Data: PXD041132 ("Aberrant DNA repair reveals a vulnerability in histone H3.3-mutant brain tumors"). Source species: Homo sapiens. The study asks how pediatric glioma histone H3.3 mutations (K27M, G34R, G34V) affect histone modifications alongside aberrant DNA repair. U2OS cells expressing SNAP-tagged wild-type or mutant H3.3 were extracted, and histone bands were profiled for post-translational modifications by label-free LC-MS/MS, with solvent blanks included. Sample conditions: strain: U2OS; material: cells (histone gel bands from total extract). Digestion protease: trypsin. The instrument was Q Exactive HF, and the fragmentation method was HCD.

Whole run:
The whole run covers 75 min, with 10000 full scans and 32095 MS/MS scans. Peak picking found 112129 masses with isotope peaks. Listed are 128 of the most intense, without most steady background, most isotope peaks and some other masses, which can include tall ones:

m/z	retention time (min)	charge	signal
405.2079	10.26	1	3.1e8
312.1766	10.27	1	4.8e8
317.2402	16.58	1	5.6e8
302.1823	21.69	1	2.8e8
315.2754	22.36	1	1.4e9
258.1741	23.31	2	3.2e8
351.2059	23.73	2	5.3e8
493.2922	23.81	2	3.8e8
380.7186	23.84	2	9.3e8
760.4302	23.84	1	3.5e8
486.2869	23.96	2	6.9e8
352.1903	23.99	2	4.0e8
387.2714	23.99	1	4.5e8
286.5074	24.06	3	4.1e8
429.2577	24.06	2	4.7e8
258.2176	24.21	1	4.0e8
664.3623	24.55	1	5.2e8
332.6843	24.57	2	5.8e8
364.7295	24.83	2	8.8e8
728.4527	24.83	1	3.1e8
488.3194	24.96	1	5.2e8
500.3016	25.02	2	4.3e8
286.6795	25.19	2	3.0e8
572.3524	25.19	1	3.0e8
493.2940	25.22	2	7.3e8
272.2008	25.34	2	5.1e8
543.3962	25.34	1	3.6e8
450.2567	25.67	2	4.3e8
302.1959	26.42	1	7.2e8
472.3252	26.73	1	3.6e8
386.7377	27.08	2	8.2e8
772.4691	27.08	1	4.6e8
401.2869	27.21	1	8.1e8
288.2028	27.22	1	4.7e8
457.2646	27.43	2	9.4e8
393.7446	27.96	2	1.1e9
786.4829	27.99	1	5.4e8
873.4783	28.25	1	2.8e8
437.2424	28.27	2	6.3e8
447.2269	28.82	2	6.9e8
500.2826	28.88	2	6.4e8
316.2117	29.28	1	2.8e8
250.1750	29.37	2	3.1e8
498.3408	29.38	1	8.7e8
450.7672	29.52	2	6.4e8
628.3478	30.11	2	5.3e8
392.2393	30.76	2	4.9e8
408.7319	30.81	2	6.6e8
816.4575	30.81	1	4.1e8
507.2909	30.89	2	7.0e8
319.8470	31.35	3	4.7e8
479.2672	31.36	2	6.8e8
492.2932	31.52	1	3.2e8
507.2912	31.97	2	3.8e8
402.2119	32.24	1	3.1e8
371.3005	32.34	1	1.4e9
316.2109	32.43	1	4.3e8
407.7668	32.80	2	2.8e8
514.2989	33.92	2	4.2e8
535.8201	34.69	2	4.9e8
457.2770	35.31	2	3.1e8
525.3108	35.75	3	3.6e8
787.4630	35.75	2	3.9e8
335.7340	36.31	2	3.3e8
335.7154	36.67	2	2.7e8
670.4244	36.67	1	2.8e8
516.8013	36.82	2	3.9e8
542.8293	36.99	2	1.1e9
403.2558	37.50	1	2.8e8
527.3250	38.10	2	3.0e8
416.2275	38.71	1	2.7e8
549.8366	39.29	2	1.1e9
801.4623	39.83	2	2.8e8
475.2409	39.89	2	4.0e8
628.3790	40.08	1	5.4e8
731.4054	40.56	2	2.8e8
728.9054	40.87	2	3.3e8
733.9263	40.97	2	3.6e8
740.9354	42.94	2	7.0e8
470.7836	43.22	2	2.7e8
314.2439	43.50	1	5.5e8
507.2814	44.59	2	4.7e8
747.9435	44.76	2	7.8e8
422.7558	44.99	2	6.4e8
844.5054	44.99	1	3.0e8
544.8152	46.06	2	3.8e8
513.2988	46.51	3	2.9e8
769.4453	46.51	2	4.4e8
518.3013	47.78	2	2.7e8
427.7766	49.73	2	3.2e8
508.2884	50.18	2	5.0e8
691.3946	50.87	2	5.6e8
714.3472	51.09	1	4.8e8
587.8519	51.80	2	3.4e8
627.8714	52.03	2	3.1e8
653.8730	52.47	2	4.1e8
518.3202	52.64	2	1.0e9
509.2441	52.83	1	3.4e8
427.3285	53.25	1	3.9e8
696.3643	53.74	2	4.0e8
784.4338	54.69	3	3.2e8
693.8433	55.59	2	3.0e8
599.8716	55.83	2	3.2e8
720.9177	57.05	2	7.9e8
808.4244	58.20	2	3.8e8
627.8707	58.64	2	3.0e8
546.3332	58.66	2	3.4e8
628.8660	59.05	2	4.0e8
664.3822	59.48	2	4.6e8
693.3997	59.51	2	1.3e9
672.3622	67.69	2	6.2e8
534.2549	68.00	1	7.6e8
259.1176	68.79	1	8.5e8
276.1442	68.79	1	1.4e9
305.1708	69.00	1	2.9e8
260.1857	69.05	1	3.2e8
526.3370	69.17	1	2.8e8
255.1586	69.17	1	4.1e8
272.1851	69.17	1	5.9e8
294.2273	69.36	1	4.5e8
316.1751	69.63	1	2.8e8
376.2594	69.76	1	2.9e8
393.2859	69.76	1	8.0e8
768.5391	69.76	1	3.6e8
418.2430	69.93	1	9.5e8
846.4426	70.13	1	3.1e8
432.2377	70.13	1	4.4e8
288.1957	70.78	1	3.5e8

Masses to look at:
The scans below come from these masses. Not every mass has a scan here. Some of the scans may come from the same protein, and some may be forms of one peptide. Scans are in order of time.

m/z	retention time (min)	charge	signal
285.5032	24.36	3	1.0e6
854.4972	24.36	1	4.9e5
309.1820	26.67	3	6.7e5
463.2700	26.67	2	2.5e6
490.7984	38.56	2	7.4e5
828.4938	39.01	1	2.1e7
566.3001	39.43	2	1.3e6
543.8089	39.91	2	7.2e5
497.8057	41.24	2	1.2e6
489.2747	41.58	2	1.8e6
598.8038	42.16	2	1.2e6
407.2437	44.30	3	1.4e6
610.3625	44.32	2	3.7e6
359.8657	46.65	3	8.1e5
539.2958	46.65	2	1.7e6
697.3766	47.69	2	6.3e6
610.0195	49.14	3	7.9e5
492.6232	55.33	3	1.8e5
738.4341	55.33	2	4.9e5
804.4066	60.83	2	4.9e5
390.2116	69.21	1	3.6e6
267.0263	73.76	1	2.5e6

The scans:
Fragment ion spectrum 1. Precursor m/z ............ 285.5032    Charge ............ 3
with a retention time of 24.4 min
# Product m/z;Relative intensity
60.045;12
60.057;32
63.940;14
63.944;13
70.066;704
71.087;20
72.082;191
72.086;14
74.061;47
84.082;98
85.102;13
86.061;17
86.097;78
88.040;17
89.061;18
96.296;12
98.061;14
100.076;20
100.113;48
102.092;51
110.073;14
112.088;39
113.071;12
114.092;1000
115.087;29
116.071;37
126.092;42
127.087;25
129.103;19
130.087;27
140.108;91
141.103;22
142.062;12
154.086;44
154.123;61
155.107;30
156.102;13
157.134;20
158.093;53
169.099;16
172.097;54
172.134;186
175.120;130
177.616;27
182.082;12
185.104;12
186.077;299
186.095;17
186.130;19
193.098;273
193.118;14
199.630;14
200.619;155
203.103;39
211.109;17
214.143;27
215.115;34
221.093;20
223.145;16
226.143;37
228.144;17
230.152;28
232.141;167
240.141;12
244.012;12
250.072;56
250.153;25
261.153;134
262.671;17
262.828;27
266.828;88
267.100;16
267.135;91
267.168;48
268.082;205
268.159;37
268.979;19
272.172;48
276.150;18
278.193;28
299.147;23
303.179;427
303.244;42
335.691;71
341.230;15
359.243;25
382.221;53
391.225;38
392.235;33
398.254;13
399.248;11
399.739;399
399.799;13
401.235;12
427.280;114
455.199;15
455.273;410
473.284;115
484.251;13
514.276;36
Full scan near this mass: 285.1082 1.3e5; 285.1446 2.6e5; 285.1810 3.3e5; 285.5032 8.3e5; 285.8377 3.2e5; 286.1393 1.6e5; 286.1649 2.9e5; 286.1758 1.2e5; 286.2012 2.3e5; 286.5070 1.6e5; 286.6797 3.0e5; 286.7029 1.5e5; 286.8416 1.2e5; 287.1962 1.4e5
Match: AIRNQPR
ID confidence: confident
Peak annotations: Imm-P at 70.066 | Imm-L/I at 86.097 | Imm-R-NH3 at 112.088 | a2 at 157.134 | y1-NH3 at 158.093 | y4(3+) at 172.097 | y1 at 175.120 | y3(2+) at 200.619 | b4(2+) at 228.144 | y2 at 272.172 | y5(2+) at 335.691 | b3 at 341.230 | y3-H2O at 382.221 | y6(2+) at 392.235 | a4 at 427.280 | b4 at 455.273 | y4 at 514.276

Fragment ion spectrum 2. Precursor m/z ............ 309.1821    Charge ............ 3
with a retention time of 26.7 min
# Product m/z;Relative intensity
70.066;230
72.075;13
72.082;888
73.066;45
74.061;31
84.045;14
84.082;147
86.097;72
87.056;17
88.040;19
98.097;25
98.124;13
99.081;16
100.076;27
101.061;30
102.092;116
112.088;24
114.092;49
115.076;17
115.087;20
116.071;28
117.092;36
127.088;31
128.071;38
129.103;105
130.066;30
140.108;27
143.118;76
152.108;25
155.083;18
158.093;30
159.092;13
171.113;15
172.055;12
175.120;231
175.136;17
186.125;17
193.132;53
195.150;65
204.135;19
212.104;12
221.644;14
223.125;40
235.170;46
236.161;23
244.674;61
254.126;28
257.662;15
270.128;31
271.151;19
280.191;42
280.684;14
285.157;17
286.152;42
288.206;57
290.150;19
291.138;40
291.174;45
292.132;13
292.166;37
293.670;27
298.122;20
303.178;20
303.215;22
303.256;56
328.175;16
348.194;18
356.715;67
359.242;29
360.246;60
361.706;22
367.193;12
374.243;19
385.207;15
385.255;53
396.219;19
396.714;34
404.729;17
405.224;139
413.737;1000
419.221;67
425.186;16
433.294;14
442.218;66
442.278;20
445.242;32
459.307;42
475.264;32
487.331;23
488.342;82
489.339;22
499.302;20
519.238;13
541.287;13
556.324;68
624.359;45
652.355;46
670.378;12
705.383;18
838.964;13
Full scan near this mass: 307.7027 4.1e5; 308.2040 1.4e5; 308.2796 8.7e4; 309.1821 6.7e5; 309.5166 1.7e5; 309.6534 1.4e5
Match: VNRGGGPIR
ID confidence: confident
Peak annotations: Imm-P at 70.066 | Imm-V at 72.082 | Imm-L/I at 86.097 | Imm-N at 87.056 | Imm-R-NH3 at 112.088 | internal GP-CO at 127.088 | internal GP at 155.083 | y1-NH3 at 158.093 | y1 at 175.120 | a2 at 186.125 | y3(2+) at 193.132 | internal GGP at 212.104 | y4(2+) at 221.644 | internal NR at 271.151 | y2 at 288.206 | precursor-H2O(3+) at 303.178 | internal NRG at 328.175 | y7(2+) at 356.715 | y3 at 385.255 | y8-NH3(2+) at 405.224 | y8(2+) at 413.737 | y4 at 442.278 | y5 at 499.302 | b6 at 541.287 | y6 at 556.324

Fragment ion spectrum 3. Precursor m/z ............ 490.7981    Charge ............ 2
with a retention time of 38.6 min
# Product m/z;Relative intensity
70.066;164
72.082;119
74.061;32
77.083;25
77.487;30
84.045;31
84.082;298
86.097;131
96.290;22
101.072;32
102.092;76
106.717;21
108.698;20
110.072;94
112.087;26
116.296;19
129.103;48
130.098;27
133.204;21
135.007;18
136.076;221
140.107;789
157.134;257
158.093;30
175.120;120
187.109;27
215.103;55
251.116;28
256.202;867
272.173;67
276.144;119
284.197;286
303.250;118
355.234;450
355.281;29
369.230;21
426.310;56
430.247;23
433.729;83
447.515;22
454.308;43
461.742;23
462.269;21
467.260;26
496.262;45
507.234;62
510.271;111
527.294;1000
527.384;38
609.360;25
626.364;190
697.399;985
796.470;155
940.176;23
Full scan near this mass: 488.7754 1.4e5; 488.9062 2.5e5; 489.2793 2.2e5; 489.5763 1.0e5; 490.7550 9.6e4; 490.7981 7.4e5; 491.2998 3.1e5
Match: K(prop)VAVPGPTR
ID confidence: probable
Peak annotations: Imm-P at 70.066 | Imm-V at 72.082 | Imm-T at 74.061 | Imm-R-NH3 at 112.087 | a1 at 157.134 | y1-NH3 at 158.093 | y1 at 175.120 | a2 at 256.202 | b2 at 284.197 | b3 at 355.234 | a4 at 426.310 | y4 at 430.247 | b4 at 454.308 | y5-NH3 at 510.271 | y5 at 527.294 | y6 at 626.364 | y7 at 697.399 | y8 at 796.470

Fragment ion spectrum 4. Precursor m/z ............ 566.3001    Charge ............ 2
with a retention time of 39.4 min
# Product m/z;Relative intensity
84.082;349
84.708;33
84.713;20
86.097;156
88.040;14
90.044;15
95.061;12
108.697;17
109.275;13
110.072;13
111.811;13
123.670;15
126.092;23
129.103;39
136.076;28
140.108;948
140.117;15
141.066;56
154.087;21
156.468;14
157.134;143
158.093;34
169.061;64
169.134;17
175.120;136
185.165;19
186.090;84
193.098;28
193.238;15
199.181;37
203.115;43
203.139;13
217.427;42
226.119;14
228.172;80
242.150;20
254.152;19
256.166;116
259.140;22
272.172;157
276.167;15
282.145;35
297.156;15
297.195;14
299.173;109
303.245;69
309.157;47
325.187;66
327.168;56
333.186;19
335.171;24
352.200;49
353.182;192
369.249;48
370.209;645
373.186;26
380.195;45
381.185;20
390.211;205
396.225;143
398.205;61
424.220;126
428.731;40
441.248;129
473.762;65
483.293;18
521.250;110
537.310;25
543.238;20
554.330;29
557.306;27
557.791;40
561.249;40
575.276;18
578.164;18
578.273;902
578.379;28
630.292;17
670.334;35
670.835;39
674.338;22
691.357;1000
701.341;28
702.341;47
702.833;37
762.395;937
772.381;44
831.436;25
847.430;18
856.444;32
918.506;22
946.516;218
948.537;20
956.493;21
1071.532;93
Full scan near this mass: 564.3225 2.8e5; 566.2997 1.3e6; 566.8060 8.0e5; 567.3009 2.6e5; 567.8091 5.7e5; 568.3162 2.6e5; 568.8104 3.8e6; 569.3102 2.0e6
Match: ANK(prop)ALGMGGTR
ID confidence: probable
Peak annotations: Imm-L/I at 86.097 | a2 at 158.093 | b2-NH3 at 169.061 | y1 at 175.120 | b2 at 186.090 | internal K(prop)A-CO at 228.172 | internal ALG at 242.150 | internal K(prop)A at 256.166 | y2-NH3 at 259.140 | y2 at 276.167 | internal NK(prop) at 299.173 | y3 at 333.186 | b3-H2O at 352.200 | b3-NH3 at 353.182 | internal K(prop)AL at 369.249 | b3 at 370.209 | y4-NH3 at 373.186 | y4 at 390.211 | b4-NH3 at 424.220 | b4 at 441.248 | y9(2+) at 473.762 | internal NK(prop)AL at 483.293 | y5 at 521.250 | b5-NH3 at 537.310 | b5 at 554.330 | precursor-NH3(2+) at 557.791 | y6-NH3 at 561.249 | y6 at 578.273 | y7-NH3 at 674.338 | y7 at 691.357 | y8 at 762.395 | b9 at 856.444 | y9 at 946.516

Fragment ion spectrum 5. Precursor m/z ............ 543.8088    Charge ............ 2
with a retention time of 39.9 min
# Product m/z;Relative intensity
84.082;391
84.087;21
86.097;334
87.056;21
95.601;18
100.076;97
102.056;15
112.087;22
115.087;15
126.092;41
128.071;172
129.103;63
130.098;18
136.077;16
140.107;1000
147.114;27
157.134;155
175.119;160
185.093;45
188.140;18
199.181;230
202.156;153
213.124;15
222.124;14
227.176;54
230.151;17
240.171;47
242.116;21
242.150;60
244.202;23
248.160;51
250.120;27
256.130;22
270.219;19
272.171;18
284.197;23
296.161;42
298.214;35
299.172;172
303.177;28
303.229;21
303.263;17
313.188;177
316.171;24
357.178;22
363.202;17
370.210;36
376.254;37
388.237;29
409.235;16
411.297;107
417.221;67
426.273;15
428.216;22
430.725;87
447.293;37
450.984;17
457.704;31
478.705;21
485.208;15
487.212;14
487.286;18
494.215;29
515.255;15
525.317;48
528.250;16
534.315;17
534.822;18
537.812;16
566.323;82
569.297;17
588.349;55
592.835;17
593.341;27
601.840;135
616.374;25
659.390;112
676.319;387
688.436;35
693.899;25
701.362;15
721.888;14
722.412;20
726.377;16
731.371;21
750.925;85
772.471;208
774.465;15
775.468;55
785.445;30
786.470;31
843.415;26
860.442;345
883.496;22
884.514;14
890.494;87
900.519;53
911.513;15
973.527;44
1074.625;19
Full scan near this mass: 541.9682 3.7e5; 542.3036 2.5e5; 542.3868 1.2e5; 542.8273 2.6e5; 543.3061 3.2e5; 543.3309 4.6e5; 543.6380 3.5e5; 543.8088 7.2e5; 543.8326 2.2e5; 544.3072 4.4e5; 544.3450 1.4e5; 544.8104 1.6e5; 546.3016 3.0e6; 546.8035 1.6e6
Match: LLK(prop)MQNQR
ID confidence: probable
Peak annotations: Imm-L/I at 86.097 | Imm-N at 87.056 | Imm-R-NH3 at 112.087 | y1 at 175.119 | a2 at 199.181 | b2 at 227.176 | y2 at 303.177 | b3 at 411.297 | y3 at 417.221 | y6(2+) at 430.725 | b4-NH3 at 525.317 | y4-NH3 at 528.250 | y5 at 676.319 | y6-NH3 at 843.415 | y6 at 860.442 | y7 at 973.527

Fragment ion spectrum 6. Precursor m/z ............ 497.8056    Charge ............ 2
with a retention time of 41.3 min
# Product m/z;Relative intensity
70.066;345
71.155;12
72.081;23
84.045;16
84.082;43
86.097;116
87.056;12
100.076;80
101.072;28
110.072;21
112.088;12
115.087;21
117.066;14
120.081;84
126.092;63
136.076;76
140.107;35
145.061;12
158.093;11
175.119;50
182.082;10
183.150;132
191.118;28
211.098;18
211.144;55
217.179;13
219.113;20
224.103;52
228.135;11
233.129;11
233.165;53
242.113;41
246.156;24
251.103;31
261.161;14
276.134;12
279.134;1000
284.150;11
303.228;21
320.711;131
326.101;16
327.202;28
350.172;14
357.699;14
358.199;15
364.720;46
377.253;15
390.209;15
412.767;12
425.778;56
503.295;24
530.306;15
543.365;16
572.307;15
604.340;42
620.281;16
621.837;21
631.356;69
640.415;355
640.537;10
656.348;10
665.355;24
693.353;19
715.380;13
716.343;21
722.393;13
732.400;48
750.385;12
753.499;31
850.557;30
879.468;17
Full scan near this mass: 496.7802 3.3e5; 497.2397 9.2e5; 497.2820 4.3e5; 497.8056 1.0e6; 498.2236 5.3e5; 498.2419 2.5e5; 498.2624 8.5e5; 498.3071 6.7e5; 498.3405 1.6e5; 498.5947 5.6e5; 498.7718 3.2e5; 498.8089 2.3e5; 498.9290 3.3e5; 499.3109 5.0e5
Match: GSPLPK(prop)K(prop)R
ID confidence: probable
Peak annotations: Imm-P at 70.066 | Imm-L/I at 86.097 | Imm-R-NH3 at 112.088 | a2 at 117.066 | b2 at 145.061 | y1-NH3 at 158.093 | y1 at 175.119 | b3-H2O at 224.103 | b3 at 242.113 | y4(2+) at 320.711 | y5(2+) at 377.253 | y6(2+) at 425.778 | y3 at 543.365 | y4 at 640.415 | y5 at 753.499 | y6 at 850.557

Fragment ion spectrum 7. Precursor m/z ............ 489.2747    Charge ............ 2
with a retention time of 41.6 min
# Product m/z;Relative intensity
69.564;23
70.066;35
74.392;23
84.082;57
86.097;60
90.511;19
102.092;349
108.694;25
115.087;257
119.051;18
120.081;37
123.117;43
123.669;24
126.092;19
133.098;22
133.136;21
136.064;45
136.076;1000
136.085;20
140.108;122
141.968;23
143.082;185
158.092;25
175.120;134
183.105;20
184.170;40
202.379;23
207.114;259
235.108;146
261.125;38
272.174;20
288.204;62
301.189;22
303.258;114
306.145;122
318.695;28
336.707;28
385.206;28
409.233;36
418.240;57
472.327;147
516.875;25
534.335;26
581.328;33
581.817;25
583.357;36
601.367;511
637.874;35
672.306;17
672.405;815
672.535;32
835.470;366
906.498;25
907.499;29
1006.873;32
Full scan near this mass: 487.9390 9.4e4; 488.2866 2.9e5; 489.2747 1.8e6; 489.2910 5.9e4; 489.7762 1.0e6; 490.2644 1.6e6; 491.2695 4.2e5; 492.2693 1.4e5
Match: AAYAEK(prop)LR
ID confidence: probable
Peak annotations: Imm-L/I at 86.097 | a2 at 115.087 | Imm-Y at 136.076 | b2 at 143.082 | y1-NH3 at 158.092 | y1 at 175.120 | internal AY-CO at 207.114 | internal AY at 235.108 | y2 at 288.204 | y4(2+) at 301.189 | b3 at 306.145 | y5(2+) at 336.707 | y6-H2O(2+) at 409.233 | y6(2+) at 418.240 | y3 at 472.327 | y4-H2O at 583.357 | y4 at 601.367 | y5 at 672.405 | y6 at 835.470

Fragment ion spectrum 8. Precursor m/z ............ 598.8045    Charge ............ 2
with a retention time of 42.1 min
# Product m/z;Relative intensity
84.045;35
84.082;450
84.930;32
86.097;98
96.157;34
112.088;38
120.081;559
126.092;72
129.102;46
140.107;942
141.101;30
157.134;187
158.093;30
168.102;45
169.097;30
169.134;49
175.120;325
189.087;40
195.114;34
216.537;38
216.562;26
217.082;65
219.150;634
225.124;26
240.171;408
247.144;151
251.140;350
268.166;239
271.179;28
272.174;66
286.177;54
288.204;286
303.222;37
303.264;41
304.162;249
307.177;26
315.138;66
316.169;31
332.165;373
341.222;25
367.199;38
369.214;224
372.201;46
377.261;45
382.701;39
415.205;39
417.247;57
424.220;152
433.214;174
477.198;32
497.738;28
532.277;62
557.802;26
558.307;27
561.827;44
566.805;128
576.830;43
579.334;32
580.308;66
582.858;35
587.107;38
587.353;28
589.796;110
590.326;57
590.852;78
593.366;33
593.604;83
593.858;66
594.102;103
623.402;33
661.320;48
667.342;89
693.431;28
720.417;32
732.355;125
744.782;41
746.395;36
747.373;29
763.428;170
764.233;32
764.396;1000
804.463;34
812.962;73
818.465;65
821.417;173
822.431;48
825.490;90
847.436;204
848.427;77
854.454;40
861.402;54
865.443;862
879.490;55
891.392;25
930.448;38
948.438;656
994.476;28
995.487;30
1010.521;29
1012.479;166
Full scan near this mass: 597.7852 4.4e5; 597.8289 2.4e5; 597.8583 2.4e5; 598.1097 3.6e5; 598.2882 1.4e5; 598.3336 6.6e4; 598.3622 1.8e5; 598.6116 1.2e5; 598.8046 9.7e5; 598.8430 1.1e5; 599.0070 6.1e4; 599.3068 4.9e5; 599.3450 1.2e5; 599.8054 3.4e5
Match: K(prop)M(ox)TPSYEIR
ID confidence: probable
Peak annotations: Imm-E-H2O at 84.045 | Imm-L/I at 86.097 | Imm-R-NH3 at 112.088 | a1 at 157.134 | y1-NH3 at 158.093 | y1 at 175.120 | b2-CH4SO at 268.166 | y2-NH3 at 271.179 | y2 at 288.204 | b2-NH3 at 315.138 | b2 at 332.165 | b3-CH4SO at 369.214 | y6(2+) at 382.701 | b3-H2O at 415.205 | y3 at 417.247 | y7-H2O(2+) at 424.220 | b3 at 433.214 | internal PSYE at 477.198 | y8-H2O(2+) at 497.738 | precursor-CH4SO(2+) at 566.805 | y4 at 580.308 | precursor-H2O(2+) at 589.796 | y5 at 667.342 | y6-NH3 at 747.373 | y6 at 764.396 | y7-H2O at 847.436 | y7 at 865.443 | b7-H2O at 891.392 | y8-H2O at 994.476 | y8-H2O+i at 995.487 | y8 at 1012.479

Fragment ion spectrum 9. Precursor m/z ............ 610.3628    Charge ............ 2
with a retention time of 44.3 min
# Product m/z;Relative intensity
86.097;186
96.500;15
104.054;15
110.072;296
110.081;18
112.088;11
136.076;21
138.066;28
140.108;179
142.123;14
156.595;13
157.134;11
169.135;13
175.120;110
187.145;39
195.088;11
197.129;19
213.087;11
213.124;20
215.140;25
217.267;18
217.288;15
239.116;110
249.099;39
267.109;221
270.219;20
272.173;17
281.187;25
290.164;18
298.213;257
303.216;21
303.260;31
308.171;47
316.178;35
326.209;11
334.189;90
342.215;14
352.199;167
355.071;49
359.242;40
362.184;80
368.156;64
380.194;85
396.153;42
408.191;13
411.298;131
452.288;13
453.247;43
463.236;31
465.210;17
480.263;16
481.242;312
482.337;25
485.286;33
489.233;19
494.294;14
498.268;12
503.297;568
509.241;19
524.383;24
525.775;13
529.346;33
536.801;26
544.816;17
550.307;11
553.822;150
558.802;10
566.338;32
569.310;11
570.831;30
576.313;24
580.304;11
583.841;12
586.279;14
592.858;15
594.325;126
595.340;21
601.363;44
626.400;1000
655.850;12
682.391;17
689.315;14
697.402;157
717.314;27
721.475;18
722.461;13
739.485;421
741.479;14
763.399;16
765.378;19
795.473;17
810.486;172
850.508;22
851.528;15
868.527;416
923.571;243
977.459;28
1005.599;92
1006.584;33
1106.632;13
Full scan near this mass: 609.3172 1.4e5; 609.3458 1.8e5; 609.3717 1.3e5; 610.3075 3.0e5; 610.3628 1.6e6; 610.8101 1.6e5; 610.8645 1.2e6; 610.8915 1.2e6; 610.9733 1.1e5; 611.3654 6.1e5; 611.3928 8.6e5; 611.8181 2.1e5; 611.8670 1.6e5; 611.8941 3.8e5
Match: LTHELPGIK(prop)R
ID confidence: probable
Peak annotations: Imm-L/I at 86.097 | Imm-H at 110.072 | Imm-R-NH3 at 112.088 | y1 at 175.120 | a2 at 187.145 | b2-H2O at 197.129 | b2 at 215.140 | internal TH at 239.116 | internal HE-H2O at 249.099 | internal HE at 267.109 | internal IK(prop)-CO at 270.219 | internal IK(prop) at 298.213 | b3-H2O at 334.189 | y2-NH3 at 342.215 | b3 at 352.199 | y2 at 359.242 | internal HEL-H2O at 362.184 | internal THE at 368.156 | internal HEL at 380.194 | internal PGIK(prop) at 452.288 | a4 at 453.247 | b4-H2O at 463.236 | b4 at 481.242 | y8-H2O(2+) at 494.294 | y8(2+) at 503.297 | y4 at 529.346 | y9-H2O(2+) at 544.816 | y9(2+) at 553.822 | b5-H2O at 576.313 | b5 at 594.325 | precursor-H2O(2+) at 601.363 | y5 at 626.400 | y6-NH3 at 722.461 | y6 at 739.485 | y7 at 868.527 | y9 at 1106.632

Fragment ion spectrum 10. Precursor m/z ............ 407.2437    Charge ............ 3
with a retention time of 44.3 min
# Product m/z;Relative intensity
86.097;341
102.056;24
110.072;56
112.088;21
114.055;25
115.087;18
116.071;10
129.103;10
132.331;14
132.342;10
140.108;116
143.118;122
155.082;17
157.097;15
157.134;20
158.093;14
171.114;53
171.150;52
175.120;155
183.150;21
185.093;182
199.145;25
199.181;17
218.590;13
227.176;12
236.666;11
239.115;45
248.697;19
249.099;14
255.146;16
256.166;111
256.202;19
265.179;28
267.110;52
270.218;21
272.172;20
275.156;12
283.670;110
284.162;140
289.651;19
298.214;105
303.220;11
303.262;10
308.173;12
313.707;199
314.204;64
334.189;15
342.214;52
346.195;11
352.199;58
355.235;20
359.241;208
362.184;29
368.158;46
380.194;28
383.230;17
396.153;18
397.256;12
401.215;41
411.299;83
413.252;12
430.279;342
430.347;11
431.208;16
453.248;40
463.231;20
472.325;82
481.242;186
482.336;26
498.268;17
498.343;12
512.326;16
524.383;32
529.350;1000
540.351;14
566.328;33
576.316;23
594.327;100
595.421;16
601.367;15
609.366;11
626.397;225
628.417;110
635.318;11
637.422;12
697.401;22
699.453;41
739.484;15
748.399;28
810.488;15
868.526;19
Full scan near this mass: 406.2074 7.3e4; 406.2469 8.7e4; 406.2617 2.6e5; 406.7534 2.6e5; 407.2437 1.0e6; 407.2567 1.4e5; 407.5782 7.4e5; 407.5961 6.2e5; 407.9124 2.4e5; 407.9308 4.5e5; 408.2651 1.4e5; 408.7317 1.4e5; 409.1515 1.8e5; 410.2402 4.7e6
The same neutral mass as scan 9, at another charge and at about the same time. Recurring here: scan 9's b4, b5, y1, y2, y4, y5, y6 and y7.
Match: LTHELPGIK(prop)R
ID confidence: probable
Peak annotations: Imm-L/I at 86.097 | Imm-E at 102.056 | Imm-H at 110.072 | Imm-R-NH3 at 112.088 | internal GI-CO at 143.118 | internal PG at 155.082 | y1-NH3 at 158.093 | internal GI at 171.114 | y1 at 175.120 | y3(2+) at 236.666 | internal TH at 239.115 | internal HE-H2O at 249.099 | y4(2+) at 265.179 | internal HE at 267.110 | internal IK(prop)-CO at 270.218 | internal IK(prop) at 298.214 | y5(2+) at 313.707 | b3-H2O at 334.189 | y2-NH3 at 342.214 | b6(2+) at 346.195 | b3 at 352.199 | internal GIK(prop) at 355.235 | y2 at 359.241 | internal HEL-H2O at 362.184 | internal THE at 368.158 | internal HEL at 380.194 | a4 at 453.248 | b4-H2O at 463.231 | y3 at 472.325 | b4 at 481.242 | y4-NH3 at 512.326 | y4 at 529.350 | a5 at 566.328 | b5-H2O at 576.316 | b5 at 594.327 | y5 at 626.397 | y6 at 739.484 | b7 at 748.399 | y7 at 868.526

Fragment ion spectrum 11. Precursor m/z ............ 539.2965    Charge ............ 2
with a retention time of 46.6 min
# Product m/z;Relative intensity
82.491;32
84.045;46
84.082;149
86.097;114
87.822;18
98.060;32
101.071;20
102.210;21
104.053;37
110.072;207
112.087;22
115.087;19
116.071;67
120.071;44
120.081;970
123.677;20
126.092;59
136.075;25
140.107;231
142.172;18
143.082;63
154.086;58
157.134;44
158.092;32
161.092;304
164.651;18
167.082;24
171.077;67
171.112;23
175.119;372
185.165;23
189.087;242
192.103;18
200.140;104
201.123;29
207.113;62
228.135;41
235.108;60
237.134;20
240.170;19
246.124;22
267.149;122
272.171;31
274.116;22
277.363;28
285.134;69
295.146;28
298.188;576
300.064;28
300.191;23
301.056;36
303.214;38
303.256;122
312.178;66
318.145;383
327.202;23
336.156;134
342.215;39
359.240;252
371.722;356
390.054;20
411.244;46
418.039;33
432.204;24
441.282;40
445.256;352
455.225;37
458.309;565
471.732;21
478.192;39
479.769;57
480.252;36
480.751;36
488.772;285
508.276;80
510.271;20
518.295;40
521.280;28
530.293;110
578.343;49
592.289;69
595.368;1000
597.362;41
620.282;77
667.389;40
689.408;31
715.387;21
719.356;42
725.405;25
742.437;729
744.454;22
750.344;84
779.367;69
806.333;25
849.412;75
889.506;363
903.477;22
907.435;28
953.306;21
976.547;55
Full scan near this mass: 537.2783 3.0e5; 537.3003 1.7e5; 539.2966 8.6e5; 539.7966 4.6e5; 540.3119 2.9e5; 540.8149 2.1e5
Match: TSFFHVK(prop)R
ID confidence: probable
Peak annotations: Imm-H at 110.072 | Imm-R-NH3 at 112.087 | Imm-F at 120.081 | y1-NH3 at 158.092 | a2 at 161.092 | b2-H2O at 171.077 | y1 at 175.119 | b2 at 189.087 | internal SF-CO at 207.113 | internal SF at 235.108 | internal HV at 237.134 | internal FF-CO at 267.149 | internal FH at 285.134 | internal FF at 295.146 | y4(2+) at 298.188 | b3-H2O at 318.145 | b3 at 336.156 | y2-NH3 at 342.215 | y2 at 359.240 | y5(2+) at 371.722 | internal FFH at 432.204 | y3-NH3 at 441.282 | y6(2+) at 445.256 | y3 at 458.309 | y7-H2O(2+) at 479.769 | y7(2+) at 488.772 | precursor-H2O(2+) at 530.293 | y4-NH3 at 578.343 | a5 at 592.289 | y4 at 595.368 | b5 at 620.282 | b6 at 719.356 | y5-NH3 at 725.405 | y5 at 742.437 | y6 at 889.506 | b7 at 903.477 | y7 at 976.547

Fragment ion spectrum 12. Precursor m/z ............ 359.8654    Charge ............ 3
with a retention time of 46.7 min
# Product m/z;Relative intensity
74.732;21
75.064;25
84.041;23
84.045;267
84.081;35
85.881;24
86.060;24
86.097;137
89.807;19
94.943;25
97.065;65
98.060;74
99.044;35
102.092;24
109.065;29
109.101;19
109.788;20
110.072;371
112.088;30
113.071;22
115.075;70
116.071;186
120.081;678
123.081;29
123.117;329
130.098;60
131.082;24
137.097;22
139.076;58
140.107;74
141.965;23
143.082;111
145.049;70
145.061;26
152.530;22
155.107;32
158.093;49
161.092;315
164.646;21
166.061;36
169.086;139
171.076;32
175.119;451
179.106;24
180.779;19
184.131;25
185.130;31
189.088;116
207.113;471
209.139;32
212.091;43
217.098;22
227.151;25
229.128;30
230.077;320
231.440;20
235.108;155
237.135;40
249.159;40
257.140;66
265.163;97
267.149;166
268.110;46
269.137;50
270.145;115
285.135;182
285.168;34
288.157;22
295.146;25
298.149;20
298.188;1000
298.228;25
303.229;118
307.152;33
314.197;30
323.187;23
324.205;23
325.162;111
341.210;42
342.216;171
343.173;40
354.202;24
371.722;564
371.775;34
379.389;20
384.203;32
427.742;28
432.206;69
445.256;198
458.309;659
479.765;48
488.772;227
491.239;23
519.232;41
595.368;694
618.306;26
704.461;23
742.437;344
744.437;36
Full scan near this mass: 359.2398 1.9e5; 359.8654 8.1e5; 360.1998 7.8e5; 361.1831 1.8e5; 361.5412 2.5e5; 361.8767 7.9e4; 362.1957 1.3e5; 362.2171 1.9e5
The same neutral mass as scan 11, in a different charge state and at about the same time. Shared peaks include that scan's y1, y3, y4, y4(2+), y5, y5(2+), y6(2+) and y7(2+).
Match: TSFFHVK(prop)R
ID confidence: probable
Peak annotations: Imm-H at 110.072 | Imm-R-NH3 at 112.088 | Imm-F at 120.081 | y1-NH3 at 158.093 | a2 at 161.092 | b2-H2O at 171.076 | y1 at 175.119 | b2 at 189.088 | internal SF-CO at 207.113 | internal HV-CO at 209.139 | internal SF-H2O at 217.098 | internal SF at 235.108 | internal HV at 237.135 | internal FH-CO at 257.140 | internal FF-CO at 267.149 | internal FH at 285.135 | internal FF at 295.146 | y4(2+) at 298.188 | y2-NH3 at 342.216 | y5(2+) at 371.722 | internal FHV at 384.203 | internal FFH at 432.206 | y6(2+) at 445.256 | y3 at 458.309 | y7-H2O(2+) at 479.765 | y7(2+) at 488.772 | internal SFFH at 519.232 | y4 at 595.368 | y5 at 742.437

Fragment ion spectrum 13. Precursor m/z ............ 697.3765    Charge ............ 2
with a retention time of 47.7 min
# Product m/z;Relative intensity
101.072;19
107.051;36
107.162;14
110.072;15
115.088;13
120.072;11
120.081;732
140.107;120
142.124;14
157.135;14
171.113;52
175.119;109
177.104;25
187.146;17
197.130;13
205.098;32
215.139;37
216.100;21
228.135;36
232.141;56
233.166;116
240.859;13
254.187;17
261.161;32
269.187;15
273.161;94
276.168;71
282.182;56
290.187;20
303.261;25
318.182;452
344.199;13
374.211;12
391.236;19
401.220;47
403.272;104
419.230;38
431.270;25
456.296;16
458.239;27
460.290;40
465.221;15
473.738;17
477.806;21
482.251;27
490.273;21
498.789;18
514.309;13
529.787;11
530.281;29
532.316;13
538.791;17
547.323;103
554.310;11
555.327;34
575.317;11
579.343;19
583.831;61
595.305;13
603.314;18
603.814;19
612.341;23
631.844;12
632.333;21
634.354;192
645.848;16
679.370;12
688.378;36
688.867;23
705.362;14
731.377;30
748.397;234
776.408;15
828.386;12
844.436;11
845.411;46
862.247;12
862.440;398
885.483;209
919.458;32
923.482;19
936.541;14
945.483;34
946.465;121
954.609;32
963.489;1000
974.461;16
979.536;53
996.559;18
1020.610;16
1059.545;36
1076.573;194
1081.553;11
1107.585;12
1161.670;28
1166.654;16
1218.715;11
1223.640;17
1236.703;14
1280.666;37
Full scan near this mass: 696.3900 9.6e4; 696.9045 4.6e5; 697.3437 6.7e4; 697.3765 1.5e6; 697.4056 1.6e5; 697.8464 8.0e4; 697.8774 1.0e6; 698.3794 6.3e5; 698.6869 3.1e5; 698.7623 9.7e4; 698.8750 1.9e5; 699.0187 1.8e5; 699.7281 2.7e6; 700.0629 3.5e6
Match: LGFITNNSSK(prop)TR
ID confidence: probable
Peak annotations: Imm-F at 120.081 | b2 at 171.113 | y1 at 175.119 | internal GF-CO at 177.104 | internal IT-CO at 187.146 | internal IT-H2O at 197.130 | internal GF at 205.098 | internal IT at 215.139 | internal TN at 216.100 | internal FI-CO at 233.166 | internal FI at 261.161 | y2 at 276.168 | a3 at 290.187 | b3 at 318.182 | a4 at 403.272 | internal GFIT at 419.230 | b4 at 431.270 | y3 at 460.290 | y8-NH3(2+) at 473.738 | y8(2+) at 482.251 | b5-H2O at 514.309 | y9-H2O(2+) at 529.787 | y9-NH3(2+) at 530.281 | b5 at 532.316 | y9(2+) at 538.791 | y4 at 547.323 | y10-H2O(2+) at 603.314 | y10-NH3(2+) at 603.814 | y5 at 634.354 | precursor-H2O(2+) at 688.378 | precursor-NH3(2+) at 688.867 | y6-NH3 at 731.377 | y6 at 748.397 | y7-H2O at 844.436 | y7-NH3 at 845.411 | y7 at 862.440 | y8-H2O at 945.483 | y8-NH3 at 946.465 | y8 at 963.489 | y9-NH3 at 1059.545 | y9 at 1076.573 | y10 at 1223.640 | y11 at 1280.666

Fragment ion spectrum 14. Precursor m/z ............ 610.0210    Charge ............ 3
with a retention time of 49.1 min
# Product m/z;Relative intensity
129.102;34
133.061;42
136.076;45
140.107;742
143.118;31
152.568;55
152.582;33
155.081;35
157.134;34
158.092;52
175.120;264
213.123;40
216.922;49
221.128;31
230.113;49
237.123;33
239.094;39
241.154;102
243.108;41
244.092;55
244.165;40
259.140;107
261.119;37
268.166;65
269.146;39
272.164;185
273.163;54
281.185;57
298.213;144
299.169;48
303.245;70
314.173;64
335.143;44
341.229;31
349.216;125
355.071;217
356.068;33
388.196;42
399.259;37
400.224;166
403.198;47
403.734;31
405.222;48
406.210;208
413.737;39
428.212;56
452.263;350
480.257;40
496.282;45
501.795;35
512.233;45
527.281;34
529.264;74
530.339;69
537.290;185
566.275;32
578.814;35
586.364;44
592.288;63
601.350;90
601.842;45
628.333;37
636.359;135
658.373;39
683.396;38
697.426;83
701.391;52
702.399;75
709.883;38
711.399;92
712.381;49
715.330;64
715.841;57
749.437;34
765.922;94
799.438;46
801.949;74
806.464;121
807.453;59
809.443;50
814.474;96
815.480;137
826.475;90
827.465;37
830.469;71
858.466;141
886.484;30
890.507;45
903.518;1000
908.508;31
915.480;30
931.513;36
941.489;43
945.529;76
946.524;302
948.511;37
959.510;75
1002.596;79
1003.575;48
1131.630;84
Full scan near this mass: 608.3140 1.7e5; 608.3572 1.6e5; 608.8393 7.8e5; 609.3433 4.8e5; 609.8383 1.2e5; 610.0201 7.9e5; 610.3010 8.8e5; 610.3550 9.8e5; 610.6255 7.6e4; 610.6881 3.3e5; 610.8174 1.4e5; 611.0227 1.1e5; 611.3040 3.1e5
Match: LK(prop)TNK(prop)EVPGLVHQPR
ID confidence: likely
Peak annotations: internal PG at 155.081 | y1-NH3 at 158.092 | y1 at 175.120 | internal PGL at 268.166 | y4(2+) at 269.146 | b2-NH3 at 281.185 | b2 at 298.213 | internal NK(prop) at 299.169 | internal K(prop)E at 314.173 | b5(2+) at 349.216 | b3 at 399.259 | y3 at 400.224 | y7(2+) at 403.734 | b6-NH3(2+) at 405.222 | b6(2+) at 413.737 | internal NK(prop)E at 428.212 | y8(2+) at 452.263 | b4-NH3 at 496.282 | y9(2+) at 501.795 | internal NK(prop)EV at 527.281 | internal TNK(prop)E at 529.264 | y4 at 537.290 | y5 at 636.359 | y11(2+) at 658.373 | b5 at 697.426 | y6 at 749.437 | y13(2+) at 765.922 | y7 at 806.464 | b6-NH3 at 809.443 | b6 at 826.475 | b14(2+) at 827.465 | y8-NH3 at 886.484 | y8 at 903.518 | b7-NH3 at 908.508 | y9 at 1002.596 | y10 at 1131.630

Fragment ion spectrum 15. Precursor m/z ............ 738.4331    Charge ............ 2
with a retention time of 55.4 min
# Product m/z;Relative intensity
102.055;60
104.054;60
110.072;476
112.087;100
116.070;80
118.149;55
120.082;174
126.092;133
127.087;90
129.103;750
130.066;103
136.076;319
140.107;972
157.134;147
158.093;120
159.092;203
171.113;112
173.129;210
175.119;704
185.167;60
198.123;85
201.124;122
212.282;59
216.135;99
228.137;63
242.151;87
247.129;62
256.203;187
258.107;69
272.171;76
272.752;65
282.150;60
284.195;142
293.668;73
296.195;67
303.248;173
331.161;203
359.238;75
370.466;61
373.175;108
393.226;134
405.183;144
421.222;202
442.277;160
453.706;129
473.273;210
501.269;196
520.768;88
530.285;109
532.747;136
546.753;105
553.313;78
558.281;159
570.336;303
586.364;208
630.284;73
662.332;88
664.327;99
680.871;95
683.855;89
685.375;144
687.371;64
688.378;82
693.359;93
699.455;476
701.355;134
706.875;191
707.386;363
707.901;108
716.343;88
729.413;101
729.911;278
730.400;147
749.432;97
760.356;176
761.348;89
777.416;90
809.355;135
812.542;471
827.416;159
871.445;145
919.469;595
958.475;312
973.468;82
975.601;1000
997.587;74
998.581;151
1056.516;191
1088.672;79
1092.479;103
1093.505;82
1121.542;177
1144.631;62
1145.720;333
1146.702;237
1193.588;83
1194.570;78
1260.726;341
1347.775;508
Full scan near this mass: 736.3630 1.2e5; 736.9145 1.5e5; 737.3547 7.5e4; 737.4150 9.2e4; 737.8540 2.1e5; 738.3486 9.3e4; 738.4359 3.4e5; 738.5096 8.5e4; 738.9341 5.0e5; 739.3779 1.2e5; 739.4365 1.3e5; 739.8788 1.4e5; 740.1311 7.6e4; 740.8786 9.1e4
Match: KSDGIYIINLK(prop)R
ID confidence: probable
Peak annotations: Imm-R-NH3 at 112.087 | Imm-Y at 136.076 | y1-NH3 at 158.093 | y1 at 175.119 | b2-H2O at 198.123 | b2 at 216.135 | b3 at 331.161 | y2 at 359.238 | internal SDGI at 373.175 | a5 at 473.273 | b5 at 501.269 | y4 at 586.364 | b6 at 664.327 | y5 at 699.455 | precursor-NH3(2+) at 729.911 | b7 at 777.416 | y6 at 812.542 | y7 at 975.601 | y8 at 1088.672 | y9 at 1145.720 | y10 at 1260.726 | y11 at 1347.775

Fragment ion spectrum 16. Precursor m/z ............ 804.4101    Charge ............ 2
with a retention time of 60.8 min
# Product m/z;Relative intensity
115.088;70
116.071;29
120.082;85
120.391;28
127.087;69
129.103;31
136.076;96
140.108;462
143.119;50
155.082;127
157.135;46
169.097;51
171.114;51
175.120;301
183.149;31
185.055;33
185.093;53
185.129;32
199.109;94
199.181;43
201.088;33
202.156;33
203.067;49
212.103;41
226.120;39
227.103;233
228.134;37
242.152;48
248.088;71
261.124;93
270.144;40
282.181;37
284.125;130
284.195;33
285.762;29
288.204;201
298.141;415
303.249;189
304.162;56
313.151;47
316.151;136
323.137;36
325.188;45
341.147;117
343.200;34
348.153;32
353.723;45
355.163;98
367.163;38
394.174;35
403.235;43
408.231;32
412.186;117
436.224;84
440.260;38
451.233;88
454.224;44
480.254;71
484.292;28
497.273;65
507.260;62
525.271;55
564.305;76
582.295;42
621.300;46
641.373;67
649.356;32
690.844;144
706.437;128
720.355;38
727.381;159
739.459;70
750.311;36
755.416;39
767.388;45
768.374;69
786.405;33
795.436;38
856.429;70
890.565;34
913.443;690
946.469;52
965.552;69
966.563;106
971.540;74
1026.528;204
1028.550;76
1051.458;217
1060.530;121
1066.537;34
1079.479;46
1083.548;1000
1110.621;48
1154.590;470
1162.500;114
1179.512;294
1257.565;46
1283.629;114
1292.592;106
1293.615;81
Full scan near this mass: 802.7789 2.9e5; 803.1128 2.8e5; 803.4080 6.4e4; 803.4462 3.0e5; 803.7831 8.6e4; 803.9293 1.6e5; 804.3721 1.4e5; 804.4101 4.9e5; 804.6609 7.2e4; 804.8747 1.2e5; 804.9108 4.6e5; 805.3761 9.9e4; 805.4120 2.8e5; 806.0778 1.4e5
Match: LGGPEAGLGEYLFER
ID confidence: confident
Peak annotations: Imm-F at 120.082 | internal GP-CO at 127.087 | Imm-Y at 136.076 | a2 at 143.119 | internal GP at 155.082 | b2 at 171.114 | y1 at 175.120 | internal PE-CO at 199.109 | internal EA at 201.088 | internal GGP at 212.103 | internal PE at 227.103 | b3 at 228.134 | internal AGL at 242.152 | internal GPE at 284.125 | internal PEA at 298.141 | y2 at 304.162 | b4 at 325.188 | internal GGPE at 341.147 | internal GPEA at 355.163 | b5-H2O at 436.224 | y3 at 451.233 | b5 at 454.224 | a6 at 497.273 | b6-H2O at 507.260 | b6 at 525.271 | y4 at 564.305 | b7 at 582.295 | y12(2+) at 690.844 | y5 at 727.381 | y6 at 856.429 | y7 at 913.443 | y8 at 1026.528 | y9-NH3 at 1066.537 | y9 at 1083.548 | y10 at 1154.590 | y11 at 1283.629

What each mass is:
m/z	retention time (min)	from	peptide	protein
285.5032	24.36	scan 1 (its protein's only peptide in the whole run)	AIRNQPR	TMC5 (rests on one peptide)
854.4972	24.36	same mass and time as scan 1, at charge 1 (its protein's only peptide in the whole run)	AIRNQPR	TMC5 (rests on one peptide)
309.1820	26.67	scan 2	VNRGGGPIR	ALYREF
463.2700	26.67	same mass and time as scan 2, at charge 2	VNRGGGPIR	ALYREF
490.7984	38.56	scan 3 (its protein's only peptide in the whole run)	K(prop)VAVPGPTR	PSRC1 (rests on one peptide)
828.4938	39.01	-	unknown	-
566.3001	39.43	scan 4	ANK(prop)ALGMGGTR	DNTTIP1
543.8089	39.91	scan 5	LLK(prop)MQNQR	FTL
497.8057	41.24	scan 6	GSPLPK(prop)K(prop)R	DNTTIP1
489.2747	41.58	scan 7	AAYAEK(prop)LR	PGP
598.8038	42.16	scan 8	K(prop)M(ox)TPSYEIR	DHX9
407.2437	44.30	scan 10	LTHELPGIK(prop)R	DNTTIP1
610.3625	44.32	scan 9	LTHELPGIK(prop)R	DNTTIP1
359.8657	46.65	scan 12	TSFFHVK(prop)R	AP2M1
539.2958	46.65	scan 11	TSFFHVK(prop)R	AP2M1
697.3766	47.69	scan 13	LGFITNNSSK(prop)TR	PGP
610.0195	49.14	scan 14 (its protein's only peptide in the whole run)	LK(prop)TNK(prop)EVPGLVHQPR (uncertain)	C1orf21, if the peptide is right (rests on one peptide)
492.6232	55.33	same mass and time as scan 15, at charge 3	KSDGIYIINLK(prop)R	RPSA (or a close relative)
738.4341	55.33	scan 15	KSDGIYIINLK(prop)R	RPSA (or a close relative)
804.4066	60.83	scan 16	LGGPEAGLGEYLFER	FTL
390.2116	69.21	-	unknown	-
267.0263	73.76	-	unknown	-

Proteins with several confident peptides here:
- Scans 4, 6, 9 and 10: 3 peptides of Deoxynucleotidyltransferase terminal-interacting protein 1 (DNTTIP1, Q9H147). These scans cover residues 139-148, 160-167 and 219-229 of its 329 residues.
- Scans 5 and 16: 2 peptides of Ferritin light chain (FTL, P02792). These scans cover residues 66-73 and 155-169 of its 175 residues.
- Scans 7 and 13: 2 peptides of Glycerol-3-phosphate phosphatase (PGP, A6NDG6). These scans cover residues 63-82 of its 321 residues.